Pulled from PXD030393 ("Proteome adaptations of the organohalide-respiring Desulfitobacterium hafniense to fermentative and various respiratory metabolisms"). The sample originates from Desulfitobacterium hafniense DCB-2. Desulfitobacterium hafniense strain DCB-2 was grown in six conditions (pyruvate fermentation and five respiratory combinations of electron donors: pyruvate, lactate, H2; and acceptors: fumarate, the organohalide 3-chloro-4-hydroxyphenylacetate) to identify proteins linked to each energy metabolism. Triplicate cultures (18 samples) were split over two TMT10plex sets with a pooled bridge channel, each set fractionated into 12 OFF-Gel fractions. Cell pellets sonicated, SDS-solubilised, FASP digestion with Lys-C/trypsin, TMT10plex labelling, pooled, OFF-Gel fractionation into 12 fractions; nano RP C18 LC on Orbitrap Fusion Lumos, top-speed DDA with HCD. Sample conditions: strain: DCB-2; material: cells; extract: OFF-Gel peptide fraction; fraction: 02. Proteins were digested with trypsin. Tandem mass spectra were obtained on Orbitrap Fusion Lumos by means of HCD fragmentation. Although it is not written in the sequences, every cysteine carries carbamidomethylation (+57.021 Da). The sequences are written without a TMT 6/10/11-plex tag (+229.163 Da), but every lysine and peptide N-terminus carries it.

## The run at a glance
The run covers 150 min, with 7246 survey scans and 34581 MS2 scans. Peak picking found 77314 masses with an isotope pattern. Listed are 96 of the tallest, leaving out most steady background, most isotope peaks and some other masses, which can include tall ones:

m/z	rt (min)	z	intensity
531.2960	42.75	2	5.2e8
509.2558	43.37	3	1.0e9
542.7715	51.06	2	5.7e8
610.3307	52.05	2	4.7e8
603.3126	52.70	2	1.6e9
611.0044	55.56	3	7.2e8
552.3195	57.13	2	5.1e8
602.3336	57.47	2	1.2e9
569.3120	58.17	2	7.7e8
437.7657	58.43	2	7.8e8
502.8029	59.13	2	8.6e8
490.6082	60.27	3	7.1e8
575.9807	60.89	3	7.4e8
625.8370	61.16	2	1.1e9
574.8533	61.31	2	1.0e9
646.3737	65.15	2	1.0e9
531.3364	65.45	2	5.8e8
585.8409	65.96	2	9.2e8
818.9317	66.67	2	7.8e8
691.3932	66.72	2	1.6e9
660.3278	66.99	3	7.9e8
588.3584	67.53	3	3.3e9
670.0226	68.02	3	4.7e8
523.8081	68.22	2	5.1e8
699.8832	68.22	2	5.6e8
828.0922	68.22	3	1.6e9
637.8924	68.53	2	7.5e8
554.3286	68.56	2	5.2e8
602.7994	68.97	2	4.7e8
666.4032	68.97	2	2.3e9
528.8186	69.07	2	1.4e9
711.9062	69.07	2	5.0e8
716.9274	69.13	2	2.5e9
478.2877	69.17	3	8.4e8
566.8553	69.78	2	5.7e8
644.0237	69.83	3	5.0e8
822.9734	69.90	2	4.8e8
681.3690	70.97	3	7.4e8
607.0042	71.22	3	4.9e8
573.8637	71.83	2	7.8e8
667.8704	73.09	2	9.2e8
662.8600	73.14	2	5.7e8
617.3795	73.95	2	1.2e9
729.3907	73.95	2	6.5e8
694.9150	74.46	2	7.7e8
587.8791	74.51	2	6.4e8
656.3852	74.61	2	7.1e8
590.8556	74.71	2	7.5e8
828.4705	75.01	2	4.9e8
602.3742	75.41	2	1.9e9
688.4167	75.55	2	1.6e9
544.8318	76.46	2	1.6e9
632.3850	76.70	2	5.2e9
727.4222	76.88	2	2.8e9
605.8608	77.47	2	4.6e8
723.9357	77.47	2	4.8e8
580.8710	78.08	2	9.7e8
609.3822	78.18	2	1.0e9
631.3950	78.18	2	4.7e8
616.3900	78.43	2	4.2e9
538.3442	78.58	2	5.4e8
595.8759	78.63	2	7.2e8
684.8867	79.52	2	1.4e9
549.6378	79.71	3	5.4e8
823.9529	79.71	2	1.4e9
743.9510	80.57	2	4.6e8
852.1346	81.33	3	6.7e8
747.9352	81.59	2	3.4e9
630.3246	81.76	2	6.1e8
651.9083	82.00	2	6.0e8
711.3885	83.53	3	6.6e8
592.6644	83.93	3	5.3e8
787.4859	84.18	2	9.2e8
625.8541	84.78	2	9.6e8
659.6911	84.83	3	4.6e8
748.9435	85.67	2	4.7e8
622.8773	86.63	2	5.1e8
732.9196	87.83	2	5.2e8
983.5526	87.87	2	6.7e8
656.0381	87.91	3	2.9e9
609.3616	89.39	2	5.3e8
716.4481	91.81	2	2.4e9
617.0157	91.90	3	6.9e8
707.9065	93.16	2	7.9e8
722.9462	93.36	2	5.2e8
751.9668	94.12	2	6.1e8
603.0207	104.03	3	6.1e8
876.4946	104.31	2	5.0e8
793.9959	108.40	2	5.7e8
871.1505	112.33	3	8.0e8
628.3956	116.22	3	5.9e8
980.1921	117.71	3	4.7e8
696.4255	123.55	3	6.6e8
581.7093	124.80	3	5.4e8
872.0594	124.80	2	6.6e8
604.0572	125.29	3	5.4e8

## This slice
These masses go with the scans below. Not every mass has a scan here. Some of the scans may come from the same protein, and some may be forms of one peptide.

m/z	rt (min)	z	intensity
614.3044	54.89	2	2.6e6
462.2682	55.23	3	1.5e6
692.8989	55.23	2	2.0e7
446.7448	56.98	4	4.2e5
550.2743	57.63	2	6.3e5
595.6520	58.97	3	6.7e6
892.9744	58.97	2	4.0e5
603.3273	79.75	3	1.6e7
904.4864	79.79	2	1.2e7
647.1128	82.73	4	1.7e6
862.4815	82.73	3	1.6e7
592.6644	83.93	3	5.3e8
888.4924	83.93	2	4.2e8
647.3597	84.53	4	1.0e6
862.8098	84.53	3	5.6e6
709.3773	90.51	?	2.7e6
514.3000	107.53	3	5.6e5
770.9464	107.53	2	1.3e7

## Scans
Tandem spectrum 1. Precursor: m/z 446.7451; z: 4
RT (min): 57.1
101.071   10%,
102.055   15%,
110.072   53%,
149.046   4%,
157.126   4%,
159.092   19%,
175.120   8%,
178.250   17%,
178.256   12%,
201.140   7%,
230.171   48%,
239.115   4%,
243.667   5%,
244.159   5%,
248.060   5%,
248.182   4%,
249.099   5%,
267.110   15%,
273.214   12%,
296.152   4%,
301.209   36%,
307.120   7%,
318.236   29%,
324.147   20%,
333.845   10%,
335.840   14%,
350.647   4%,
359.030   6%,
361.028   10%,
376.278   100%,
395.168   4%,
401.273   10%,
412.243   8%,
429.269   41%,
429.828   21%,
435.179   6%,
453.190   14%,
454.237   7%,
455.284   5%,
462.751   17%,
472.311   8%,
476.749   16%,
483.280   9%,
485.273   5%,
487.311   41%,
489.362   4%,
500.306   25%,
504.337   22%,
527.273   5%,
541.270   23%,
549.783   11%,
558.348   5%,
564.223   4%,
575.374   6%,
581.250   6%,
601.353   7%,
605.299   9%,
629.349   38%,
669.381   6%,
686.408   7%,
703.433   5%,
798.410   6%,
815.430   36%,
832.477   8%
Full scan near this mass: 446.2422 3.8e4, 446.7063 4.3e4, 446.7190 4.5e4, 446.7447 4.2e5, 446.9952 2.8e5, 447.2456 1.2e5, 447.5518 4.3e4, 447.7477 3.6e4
Annotation:
imm. Q	101.071
imm. E	102.055
imm. H	110.072
imm. W	159.092
cleaved tag	230.171
int HE-CO	239.115
y2-NH3++	244.159
int HE-H2O	249.099
int HE	267.110
a1	273.214
int WH-CO	296.152
b1	301.209
int WH	324.147
y1	376.278
int HEQ	395.168
a2	401.273
b2-NH3	412.243
b2	429.269
int EWH-H2O	435.179
int EWH	453.190
a3	472.311
b6++	476.749
b3-NH3	483.280
y6++	485.273
y2-NH3	487.311
b3	500.306
y2	504.337
b7++	541.270
y3-NH3	558.348
y3	575.374
int WHEQ	581.250
a4	601.353
b8++	605.299
b4	629.349
y4-NH3	686.408
y4	703.433
b5-NH3	798.410
b5	815.430
y5	832.477
Putative peptide: AQAEWHEQAQK (confidence 0.99)

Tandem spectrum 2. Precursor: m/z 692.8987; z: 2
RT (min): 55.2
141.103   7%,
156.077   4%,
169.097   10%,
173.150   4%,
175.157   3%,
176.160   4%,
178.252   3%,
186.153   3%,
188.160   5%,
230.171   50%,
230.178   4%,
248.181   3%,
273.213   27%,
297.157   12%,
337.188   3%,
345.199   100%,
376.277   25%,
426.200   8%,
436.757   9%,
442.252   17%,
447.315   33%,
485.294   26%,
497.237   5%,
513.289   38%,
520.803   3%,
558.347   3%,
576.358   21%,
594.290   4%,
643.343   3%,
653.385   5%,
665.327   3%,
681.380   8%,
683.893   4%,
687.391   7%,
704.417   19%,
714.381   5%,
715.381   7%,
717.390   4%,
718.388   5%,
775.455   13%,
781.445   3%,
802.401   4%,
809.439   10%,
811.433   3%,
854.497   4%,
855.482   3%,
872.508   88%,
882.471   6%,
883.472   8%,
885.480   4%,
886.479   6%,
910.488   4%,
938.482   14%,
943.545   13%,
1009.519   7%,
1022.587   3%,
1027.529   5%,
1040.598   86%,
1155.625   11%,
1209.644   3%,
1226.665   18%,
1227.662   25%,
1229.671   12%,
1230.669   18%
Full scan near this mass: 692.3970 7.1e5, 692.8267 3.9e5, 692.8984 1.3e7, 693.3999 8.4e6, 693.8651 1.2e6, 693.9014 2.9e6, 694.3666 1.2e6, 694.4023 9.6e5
Annotation:
int PA-CO	141.103
int PA	169.097
cleaved tag	230.171
int PAQ	297.157
int PAPA	337.188
b1	345.199
y1	376.277
int PAQE	426.200
y6++	436.757
b2	442.252
y2	447.315
a3	485.294
int PAQEA	497.237
b3	513.289
y8++	520.803
y3-H2O	558.347
y3	576.358
int PAPAQE	594.290
a5	653.385
b5	681.380
prec-H2O++	683.893
y4-NH3	687.391
y4	704.417
y5	775.455
a6	781.445
b6	809.439
y6-H2O	854.497
y6-NH3	855.482
y6	872.508
a7	910.488
b7	938.482
y7	943.545
b8	1009.519
y8-H2O	1022.587
y8	1040.598
Putative peptide: DPAPAQEAK (confidence 0.99)

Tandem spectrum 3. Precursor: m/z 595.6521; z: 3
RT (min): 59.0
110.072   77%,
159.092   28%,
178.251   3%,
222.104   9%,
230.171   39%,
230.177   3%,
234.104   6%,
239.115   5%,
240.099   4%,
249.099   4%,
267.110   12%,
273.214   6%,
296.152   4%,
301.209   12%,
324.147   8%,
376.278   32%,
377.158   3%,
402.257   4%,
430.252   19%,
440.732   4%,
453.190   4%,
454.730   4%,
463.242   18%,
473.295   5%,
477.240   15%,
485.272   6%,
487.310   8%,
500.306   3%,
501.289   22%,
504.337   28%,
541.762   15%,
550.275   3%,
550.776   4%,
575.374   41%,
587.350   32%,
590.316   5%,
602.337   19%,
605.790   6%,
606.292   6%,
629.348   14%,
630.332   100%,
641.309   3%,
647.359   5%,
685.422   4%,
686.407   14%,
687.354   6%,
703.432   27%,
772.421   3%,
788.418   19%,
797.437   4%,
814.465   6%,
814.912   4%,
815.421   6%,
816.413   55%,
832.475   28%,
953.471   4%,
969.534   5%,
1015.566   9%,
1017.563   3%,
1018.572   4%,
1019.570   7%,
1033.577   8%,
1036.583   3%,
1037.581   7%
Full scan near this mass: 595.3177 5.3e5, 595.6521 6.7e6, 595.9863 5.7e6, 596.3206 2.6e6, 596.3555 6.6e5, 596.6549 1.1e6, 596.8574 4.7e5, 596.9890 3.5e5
Relative to scan 1, this peptide measures about 0.98 Da heavier. Shared peaks include that scan's b1, y1, y2, y3, y4, y5 and y6++. Moved by the same mass, divided by the ion's charge: scan 1's b2 to 430.252, b3 to 501.289, b4 to 630.332, b5 to 816.413, b6++ to 477.240.
Annotation:
imm. H	110.072
imm. W	159.092
cleaved tag	230.171
int HE-CO	239.115
int HE-H2O	249.099
int HE	267.110
a1	273.214
int WH-CO	296.152
b1	301.209
int WH	324.147
y1	376.278
a2	402.257
b2	430.252
int EWH	453.190
a3	473.295
b6++	477.240
y6++	485.272
y2-NH3	487.310
b3	501.289
y2	504.337
b7++	541.762
y3	575.374
a4	602.337
b8++	605.790
b8++ isotope	606.292
b4	630.332
b9++	641.309
y4-H2O	685.422
y4-NH3	686.407
y4	703.432
a5	788.418
y5-H2O	814.465
b5	816.413
y5	832.475
b6	953.471
y6	969.534
Putative peptide: AQ(deam)AEWHEQAQK (confidence 0.99)

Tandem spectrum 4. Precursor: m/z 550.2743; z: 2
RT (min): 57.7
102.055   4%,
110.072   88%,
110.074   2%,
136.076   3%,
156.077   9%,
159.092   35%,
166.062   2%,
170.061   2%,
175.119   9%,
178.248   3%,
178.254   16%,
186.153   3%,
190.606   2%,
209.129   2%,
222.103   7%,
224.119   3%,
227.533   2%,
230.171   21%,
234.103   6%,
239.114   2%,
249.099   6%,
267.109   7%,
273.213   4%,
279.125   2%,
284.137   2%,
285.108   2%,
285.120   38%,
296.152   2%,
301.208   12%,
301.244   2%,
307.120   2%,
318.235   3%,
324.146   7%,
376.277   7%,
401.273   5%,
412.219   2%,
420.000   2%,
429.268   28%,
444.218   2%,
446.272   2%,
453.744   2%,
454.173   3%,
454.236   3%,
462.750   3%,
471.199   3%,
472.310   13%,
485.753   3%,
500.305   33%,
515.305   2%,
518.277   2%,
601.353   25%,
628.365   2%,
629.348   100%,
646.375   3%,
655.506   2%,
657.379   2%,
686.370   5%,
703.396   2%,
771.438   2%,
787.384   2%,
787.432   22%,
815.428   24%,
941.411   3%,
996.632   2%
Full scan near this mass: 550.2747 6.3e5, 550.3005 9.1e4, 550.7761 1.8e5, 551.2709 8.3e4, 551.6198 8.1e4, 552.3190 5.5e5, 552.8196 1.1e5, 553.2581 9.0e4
Compared with scan 1, the neutral mass is about 684.42 Da lighter. Shared peaks include scan 1's b1, b2, b3, b4 and b5.
Annotation:
imm. E	102.055
imm. H	110.072
imm. W	159.092
cleaved tag	230.171
y2-H2O	267.109
a1	273.213
y2	285.120
int WH-CO	296.152
b1	301.208
int WH	324.146
a2	401.273
b2	429.268
y3	471.199
a3	472.310
b3	500.305
a4	601.353
b4	629.348
a5	787.432
b5	815.428
Putative peptide: AQAEWHE (confidence 0.90)

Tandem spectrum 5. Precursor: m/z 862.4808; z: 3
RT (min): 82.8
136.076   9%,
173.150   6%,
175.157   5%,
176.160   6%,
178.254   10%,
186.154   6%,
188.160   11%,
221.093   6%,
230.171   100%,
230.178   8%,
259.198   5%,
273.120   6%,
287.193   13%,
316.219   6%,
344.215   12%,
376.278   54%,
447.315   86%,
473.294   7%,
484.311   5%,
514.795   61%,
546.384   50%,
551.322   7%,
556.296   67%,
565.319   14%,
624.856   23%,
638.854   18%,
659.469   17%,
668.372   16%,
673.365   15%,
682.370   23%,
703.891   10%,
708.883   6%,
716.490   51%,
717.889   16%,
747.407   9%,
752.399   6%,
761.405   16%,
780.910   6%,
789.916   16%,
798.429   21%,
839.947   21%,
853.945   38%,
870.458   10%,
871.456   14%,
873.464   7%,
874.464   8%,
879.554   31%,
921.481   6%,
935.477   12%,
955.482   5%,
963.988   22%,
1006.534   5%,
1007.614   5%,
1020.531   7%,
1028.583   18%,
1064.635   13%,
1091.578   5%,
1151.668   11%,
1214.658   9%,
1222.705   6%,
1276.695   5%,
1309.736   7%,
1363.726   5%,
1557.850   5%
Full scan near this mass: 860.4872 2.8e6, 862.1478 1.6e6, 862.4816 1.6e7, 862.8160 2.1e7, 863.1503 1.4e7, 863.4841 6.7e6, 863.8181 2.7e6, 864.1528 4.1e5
Annotation:
imm. Y	136.076
int YG	221.093
cleaved tag	230.171
a1	259.198
int SGQ	273.120
b1	287.193
a2	316.219
b2	344.215
y1	376.278
y2	447.315
int DK	473.294
b6++	514.795
y3	546.384
b4	556.296
b7++	565.319
b8++	638.854
y4	659.469
b9-H2O++	673.365
b9++	682.370
b10-H2O++	708.883
y5	716.490
b10++	717.889
b11-H2O++	752.399
b11++	761.405
b12-H2O++	780.910
b12++	789.916
b13++	853.945
y6	879.554
b14++	935.477
b15-NH3++	955.482
b15++	963.988
y7	1007.614
b16++	1020.531
b6	1028.583
y8	1064.635
y9	1151.668
y10	1222.705
b8	1276.695
y11	1309.736
b9	1363.726
y13	1557.850
Putative peptide: GGPDKDTFSASGQYGLVAK (confidence 0.99)

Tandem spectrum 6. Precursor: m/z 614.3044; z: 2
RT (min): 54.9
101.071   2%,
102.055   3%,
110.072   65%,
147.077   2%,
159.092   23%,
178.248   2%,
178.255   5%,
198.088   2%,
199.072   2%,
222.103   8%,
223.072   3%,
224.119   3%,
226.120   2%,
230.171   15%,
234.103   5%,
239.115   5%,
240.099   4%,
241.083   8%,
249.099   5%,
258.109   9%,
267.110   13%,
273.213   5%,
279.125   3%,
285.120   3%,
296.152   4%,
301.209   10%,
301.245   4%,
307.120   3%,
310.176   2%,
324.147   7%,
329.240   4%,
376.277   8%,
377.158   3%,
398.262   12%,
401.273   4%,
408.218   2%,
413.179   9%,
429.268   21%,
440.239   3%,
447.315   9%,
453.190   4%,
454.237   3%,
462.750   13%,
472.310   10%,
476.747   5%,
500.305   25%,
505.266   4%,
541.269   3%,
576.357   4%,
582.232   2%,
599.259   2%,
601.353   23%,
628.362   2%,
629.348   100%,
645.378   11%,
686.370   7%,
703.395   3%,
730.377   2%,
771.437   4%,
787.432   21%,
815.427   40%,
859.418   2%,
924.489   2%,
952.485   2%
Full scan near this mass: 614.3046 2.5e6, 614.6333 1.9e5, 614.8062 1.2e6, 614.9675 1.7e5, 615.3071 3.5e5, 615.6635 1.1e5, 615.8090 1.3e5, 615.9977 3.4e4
Compared with scan 4, this peptide measures about 128.06 Da heavier. Shared peaks include scan 4's b1, b2, b3, b4 and b5. Moved by the same mass: scan 4's y2 to 413.179 (y3 here), y3 to 599.259 (y4 here).
Annotation:
imm. Q	101.071
imm. E	102.055
imm. H	110.072
y1	147.077
imm. W	159.092
cleaved tag	230.171
int HE-CO	239.115
int HE-H2O	249.099
y2-H2O	258.109
int HE	267.110
a1	273.213
int WH-CO	296.152
b1	301.209
int WH	324.147
a2	401.273
y3	413.179
b2	429.268
int EWH	453.190
a3	472.310
b6++	476.747
b3	500.305
b7++	541.269
y4-NH3	582.232
y4	599.259
a4	601.353
b4	629.348
a5	787.432
b5	815.427
a6	924.489
b6	952.485
Putative peptide: AQAEWHEQ (confidence 0.99)

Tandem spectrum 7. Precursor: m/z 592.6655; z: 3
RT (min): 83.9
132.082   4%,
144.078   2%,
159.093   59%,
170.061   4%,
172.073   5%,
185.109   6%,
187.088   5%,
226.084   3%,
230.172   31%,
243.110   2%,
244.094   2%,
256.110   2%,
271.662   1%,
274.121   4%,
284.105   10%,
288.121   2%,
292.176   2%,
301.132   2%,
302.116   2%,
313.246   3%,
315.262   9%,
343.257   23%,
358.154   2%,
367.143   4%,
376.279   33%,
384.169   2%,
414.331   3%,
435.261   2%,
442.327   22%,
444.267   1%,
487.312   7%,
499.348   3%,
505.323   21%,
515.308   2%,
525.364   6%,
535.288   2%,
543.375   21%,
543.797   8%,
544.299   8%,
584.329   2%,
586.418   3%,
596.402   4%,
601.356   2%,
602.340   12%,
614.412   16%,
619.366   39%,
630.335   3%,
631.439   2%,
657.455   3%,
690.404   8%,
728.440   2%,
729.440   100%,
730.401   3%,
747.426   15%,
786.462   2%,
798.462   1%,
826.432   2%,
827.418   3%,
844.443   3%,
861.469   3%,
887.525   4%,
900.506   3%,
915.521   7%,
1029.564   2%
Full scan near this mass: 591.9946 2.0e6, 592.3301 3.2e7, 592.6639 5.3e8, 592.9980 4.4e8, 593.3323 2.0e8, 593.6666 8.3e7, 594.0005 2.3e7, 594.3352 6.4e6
Annotation:
int NG-CO	144.078
imm. W	159.093
int NG	172.073
int NE-H2O	226.084
cleaved tag	230.172
int NGA	243.110
int NE	244.094
int DW-CO	274.121
int TAD	288.121
int WN	301.132
int DW	302.116
a1	315.262
b1	343.257
int WNG	358.154
y1	376.279
a2	414.331
b2	442.327
y2-H2O	487.312
y2	505.323
b3-H2O	525.364
b3	543.375
a4	586.418
b4-H2O	596.402
y3-H2O	601.356
y3-NH3	602.340
b4	614.412
y3	619.366
y4	690.404
b5	729.440
y5-NH3	730.401
y5	747.426
y6-NH3	844.443
y6	861.469
a6	887.525
b6	915.521
b7	1029.564
Putative peptide: IVTADWNGANEK (confidence 0.99)

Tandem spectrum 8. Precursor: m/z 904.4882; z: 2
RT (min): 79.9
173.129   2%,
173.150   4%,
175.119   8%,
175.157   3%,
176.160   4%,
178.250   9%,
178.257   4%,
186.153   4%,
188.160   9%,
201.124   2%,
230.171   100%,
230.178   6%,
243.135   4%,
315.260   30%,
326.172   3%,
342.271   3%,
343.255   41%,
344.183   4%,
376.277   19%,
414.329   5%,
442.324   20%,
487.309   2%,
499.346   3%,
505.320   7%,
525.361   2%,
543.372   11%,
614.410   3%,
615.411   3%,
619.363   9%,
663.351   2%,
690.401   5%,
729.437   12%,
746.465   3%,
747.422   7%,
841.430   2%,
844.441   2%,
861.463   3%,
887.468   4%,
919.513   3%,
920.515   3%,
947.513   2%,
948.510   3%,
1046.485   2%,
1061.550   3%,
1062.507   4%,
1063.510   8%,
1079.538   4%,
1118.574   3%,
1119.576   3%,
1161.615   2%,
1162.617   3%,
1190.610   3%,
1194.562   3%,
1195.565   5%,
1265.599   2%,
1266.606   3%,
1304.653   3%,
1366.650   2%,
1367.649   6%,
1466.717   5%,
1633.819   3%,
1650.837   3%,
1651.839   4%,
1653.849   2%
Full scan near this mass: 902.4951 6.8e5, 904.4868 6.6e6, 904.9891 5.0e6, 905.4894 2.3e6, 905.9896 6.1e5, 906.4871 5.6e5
Against scan 7, the neutral mass is about 31.99 Da heavier. Recurring here: scan 7's b4, b5, y1, y2, y3, y4, y5 and y6. Shifted by that mass: scan 7's b6 to 947.513, b7 to 1061.550.
Annotation:
int VT-CO	173.129
int VT	201.124
cleaved tag	230.171
a1	315.260
b1	343.255
y1	376.277
a2	414.329
b2	442.324
y2-H2O	487.309
y2	505.320
b3-H2O	525.361
b3	543.372
b4	614.410
y3	619.363
y4	690.401
b5	729.437
y5	747.422
y6-NH3	844.441
y6	861.463
a6	919.513
b6	947.513
b7	1061.550
y7-NH3	1062.507
y7	1079.538
b8	1118.574
b8 isotope	1119.576
y8	1194.562
y9	1265.599
y10	1366.650
Putative peptide: IVTADW(diox)NGANEK (confidence 0.90)

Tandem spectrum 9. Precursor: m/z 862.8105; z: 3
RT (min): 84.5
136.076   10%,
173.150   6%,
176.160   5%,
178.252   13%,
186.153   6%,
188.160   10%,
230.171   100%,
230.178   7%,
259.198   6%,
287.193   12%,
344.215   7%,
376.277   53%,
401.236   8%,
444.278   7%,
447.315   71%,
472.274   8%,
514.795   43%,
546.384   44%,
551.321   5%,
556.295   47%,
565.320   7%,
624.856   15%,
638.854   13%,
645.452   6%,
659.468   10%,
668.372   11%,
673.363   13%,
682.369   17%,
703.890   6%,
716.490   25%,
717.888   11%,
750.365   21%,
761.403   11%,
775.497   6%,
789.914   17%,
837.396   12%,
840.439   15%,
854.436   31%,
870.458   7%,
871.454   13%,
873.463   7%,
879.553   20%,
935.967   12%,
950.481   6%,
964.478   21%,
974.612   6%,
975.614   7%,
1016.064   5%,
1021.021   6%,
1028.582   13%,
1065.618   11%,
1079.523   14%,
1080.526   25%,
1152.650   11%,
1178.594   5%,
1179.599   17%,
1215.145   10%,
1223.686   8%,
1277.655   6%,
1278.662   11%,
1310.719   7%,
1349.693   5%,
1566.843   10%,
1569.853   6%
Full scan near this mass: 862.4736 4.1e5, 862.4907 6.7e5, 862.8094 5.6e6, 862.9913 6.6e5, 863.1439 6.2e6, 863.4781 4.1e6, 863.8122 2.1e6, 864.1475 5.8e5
Relative to scan 5, this peptide measures about 0.99 Da heavier. The peaks in common include scan 5's b11++, b12++, y1, y2, y3, y4, y5 and y6. Shifted by that mass, divided by the ion's charge: scan 5's b13++ to 854.436, b14++ to 935.967, b15++ to 964.478, b16++ to 1021.021, y8 to 1065.618.
Annotation:
imm. Y	136.076
cleaved tag	230.171
a1	259.198
b1	287.193
b2	344.215
y1	376.277
y2	447.315
b6++	514.795
y3	546.384
b4	556.295
b7++	565.320
b8++	638.854
y4	659.468
b9-H2O++	673.363
b9++	682.369
y5	716.490
b10++	717.888
b11++	761.403
b12++	789.914
b13++	854.436
y6	879.553
b14++	935.967
b15++	964.478
y15++	1016.064
b16++	1021.021
b6	1028.582
y8	1065.618
y9	1152.650
y10	1223.686
y11	1310.719
Putative peptide: GGPDKDTFSASGQ(deam)YGLVAK (confidence 0.99)

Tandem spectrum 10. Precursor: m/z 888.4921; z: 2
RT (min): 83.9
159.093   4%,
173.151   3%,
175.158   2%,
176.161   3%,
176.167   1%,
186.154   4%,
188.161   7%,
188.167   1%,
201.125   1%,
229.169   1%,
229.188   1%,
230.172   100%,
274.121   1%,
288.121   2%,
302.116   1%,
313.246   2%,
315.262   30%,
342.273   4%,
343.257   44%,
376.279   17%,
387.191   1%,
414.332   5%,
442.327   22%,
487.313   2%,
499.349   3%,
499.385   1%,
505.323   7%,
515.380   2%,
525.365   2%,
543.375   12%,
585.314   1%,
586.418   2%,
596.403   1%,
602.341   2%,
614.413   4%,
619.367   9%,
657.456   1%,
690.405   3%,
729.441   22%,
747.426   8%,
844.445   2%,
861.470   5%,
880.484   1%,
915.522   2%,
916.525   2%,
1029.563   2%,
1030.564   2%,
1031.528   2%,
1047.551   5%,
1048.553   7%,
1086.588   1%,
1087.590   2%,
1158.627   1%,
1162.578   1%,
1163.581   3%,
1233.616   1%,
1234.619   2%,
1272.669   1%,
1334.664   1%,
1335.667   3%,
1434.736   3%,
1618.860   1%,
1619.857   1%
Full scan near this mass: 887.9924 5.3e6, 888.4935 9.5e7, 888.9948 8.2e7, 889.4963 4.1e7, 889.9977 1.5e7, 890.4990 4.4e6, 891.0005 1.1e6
Same neutral mass as scan 7, in a different charge state and at about the same time. Shared peaks include scan 7's b6, b7, y1, y2, y3, y4, y5 and y6.
Annotation:
imm. W	159.093
int VT	201.125
cleaved tag	230.172
int DW-CO	274.121
int TAD	288.121
int DW	302.116
a1	315.262
b1	343.257
y1	376.279
int VTAD	387.191
a2	414.332
b2	442.327
y2-H2O	487.313
y2	505.323
a3	515.380
b3-H2O	525.365
b3	543.375
a4	586.418
b4-H2O	596.403
y3-NH3	602.341
b4	614.413
y3	619.367
y4	690.405
b5	729.441
y5	747.426
y6-NH3	844.445
y6	861.470
b6	915.522
b7	1029.563
b7 isotope	1030.564
y7	1047.551
b8	1086.588
y8	1162.578
y9	1233.616
y10	1334.664
Putative peptide: IVTADWNGANEK (confidence 0.99)

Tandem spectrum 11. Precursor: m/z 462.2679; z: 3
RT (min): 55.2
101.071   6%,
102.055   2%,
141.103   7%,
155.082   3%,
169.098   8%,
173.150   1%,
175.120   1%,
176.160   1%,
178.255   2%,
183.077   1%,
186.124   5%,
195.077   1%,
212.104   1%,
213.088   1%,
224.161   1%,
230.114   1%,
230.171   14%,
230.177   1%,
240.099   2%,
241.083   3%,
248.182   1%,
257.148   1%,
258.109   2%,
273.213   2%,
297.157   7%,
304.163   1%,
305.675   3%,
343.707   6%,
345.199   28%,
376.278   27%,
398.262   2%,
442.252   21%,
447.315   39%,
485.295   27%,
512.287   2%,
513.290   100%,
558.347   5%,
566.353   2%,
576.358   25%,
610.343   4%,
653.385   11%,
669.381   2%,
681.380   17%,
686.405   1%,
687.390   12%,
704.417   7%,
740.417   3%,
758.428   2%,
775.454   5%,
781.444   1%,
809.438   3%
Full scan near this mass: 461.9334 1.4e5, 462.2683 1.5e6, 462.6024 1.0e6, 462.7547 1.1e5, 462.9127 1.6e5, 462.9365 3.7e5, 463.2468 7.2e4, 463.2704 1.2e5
Same neutral mass as scan 2, at another charge and at about the same time. Shared peaks include that scan's b3, b5, b6, y1, y2, y3, y4 and y5.
Annotation:
imm. Q	101.071
imm. E	102.055
int PA-CO	141.103
int PA	169.098
y2++	224.161
int QE-CO	230.114
cleaved tag	230.171
int QE-H2O	240.099
int QE	258.109
int PAQ	297.157
y4-H2O++	343.707
b1	345.199
y1	376.278
b2	442.252
y2	447.315
a3	485.295
y8-NH3++	512.287
b3	513.290
y3-H2O	558.347
y3	576.358
b4	610.343
a5	653.385
b5	681.380
y4-H2O	686.405
y4-NH3	687.390
y4	704.417
y5-NH3	758.428
y5	775.454
a6	781.444
b6	809.438
Putative peptide: DPAPAQEAK (confidence 0.99)

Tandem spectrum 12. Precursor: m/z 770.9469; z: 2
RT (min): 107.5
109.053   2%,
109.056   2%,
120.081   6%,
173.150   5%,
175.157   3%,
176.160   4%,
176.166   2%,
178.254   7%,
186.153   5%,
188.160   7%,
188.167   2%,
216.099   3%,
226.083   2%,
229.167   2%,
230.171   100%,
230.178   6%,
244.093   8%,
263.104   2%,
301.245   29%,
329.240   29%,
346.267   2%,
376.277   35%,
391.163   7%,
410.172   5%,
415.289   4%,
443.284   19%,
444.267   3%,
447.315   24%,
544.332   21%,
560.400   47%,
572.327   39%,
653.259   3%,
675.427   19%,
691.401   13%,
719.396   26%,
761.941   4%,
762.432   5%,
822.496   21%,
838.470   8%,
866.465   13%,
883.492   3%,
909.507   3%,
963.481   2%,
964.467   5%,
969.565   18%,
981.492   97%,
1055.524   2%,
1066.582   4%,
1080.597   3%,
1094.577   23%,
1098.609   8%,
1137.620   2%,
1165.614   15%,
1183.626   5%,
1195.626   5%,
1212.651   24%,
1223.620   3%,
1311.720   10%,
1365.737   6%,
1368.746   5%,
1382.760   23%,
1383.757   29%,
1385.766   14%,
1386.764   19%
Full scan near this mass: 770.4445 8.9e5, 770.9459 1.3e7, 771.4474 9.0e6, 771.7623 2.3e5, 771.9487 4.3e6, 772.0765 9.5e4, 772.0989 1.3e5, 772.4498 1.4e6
Annotation:
imm. F	120.081
int NE-CO	216.099
int NE-H2O	226.083
cleaved tag	230.171
int NE	244.093
int FD	263.104
a1	301.245
b1	329.240
y1	376.277
int NEF	391.163
int FFD	410.172
a2	415.289
b2	443.284
y2	447.315
a3	544.332
y3	560.400
b3	572.327
y4	675.427
a4	691.401
b4	719.396
prec-H2O++	761.941
prec-NH3++	762.432
y5	822.496
a5	838.470
b5	866.465
b6-H2O	963.481
b6-NH3	964.467
y6	969.565
b6	981.492
a7	1066.582
y7-H2O	1080.597
b7	1094.577
y7	1098.609
a8	1137.620
b8	1165.614
y8-NH3	1195.626
y8	1212.651
Putative peptide: VNEFFDLAK (confidence 0.99)

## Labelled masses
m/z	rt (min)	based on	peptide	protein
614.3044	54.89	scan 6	AQAEWHEQ	Major membrane immunogen, membrane-anchored lipoprotein (B8FP30)
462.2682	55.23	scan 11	DPAPAQEAK	Major membrane immunogen, membrane-anchored lipoprotein (B8FP30)
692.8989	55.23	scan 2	DPAPAQEAK	Major membrane immunogen, membrane-anchored lipoprotein (B8FP30)
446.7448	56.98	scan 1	AQAEWHEQAQK	Major membrane immunogen, membrane-anchored lipoprotein (B8FP30)
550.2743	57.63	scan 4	AQAEWHE	Major membrane immunogen, membrane-anchored lipoprotein (B8FP30)
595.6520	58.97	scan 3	AQ(deam)AEWHEQAQK	Major membrane immunogen, membrane-anchored lipoprotein (B8FP30)
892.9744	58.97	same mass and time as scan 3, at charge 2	AQ(deam)AEWHEQAQK	Major membrane immunogen, membrane-anchored lipoprotein (B8FP30)
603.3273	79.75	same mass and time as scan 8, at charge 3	IVTADW(diox)NGANEK	Major membrane immunogen, membrane-anchored lipoprotein (B8FP30)
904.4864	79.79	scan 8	IVTADW(diox)NGANEK	Major membrane immunogen, membrane-anchored lipoprotein (B8FP30)
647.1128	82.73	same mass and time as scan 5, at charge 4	GGPDKDTFSASGQYGLVAK	Major membrane immunogen, membrane-anchored lipoprotein (B8FP30)
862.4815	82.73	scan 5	GGPDKDTFSASGQYGLVAK	Major membrane immunogen, membrane-anchored lipoprotein (B8FP30)
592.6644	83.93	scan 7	IVTADWNGANEK	Major membrane immunogen, membrane-anchored lipoprotein (B8FP30)
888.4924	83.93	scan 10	IVTADWNGANEK	Major membrane immunogen, membrane-anchored lipoprotein (B8FP30)
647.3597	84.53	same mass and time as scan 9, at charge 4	GGPDKDTFSASGQ(deam)YGLVAK	Major membrane immunogen, membrane-anchored lipoprotein (B8FP30)
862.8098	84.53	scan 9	GGPDKDTFSASGQ(deam)YGLVAK	Major membrane immunogen, membrane-anchored lipoprotein (B8FP30)
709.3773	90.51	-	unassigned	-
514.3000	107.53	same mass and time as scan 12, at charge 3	VNEFFDLAK	Major membrane immunogen, membrane-anchored lipoprotein (B8FP30)
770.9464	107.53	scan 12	VNEFFDLAK	Major membrane immunogen, membrane-anchored lipoprotein (B8FP30)

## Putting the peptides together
- Scans 1, 2, 3, 4, 5, 6, 7, 8, 9, 10, 11 and 12: 7 peptides of Major membrane immunogen, membrane-anchored lipoprotein (Dhaf_1503, B8FP30). These scans cover residues 35-43, 72-102, 105-115 and 148-156 of its 415 residues.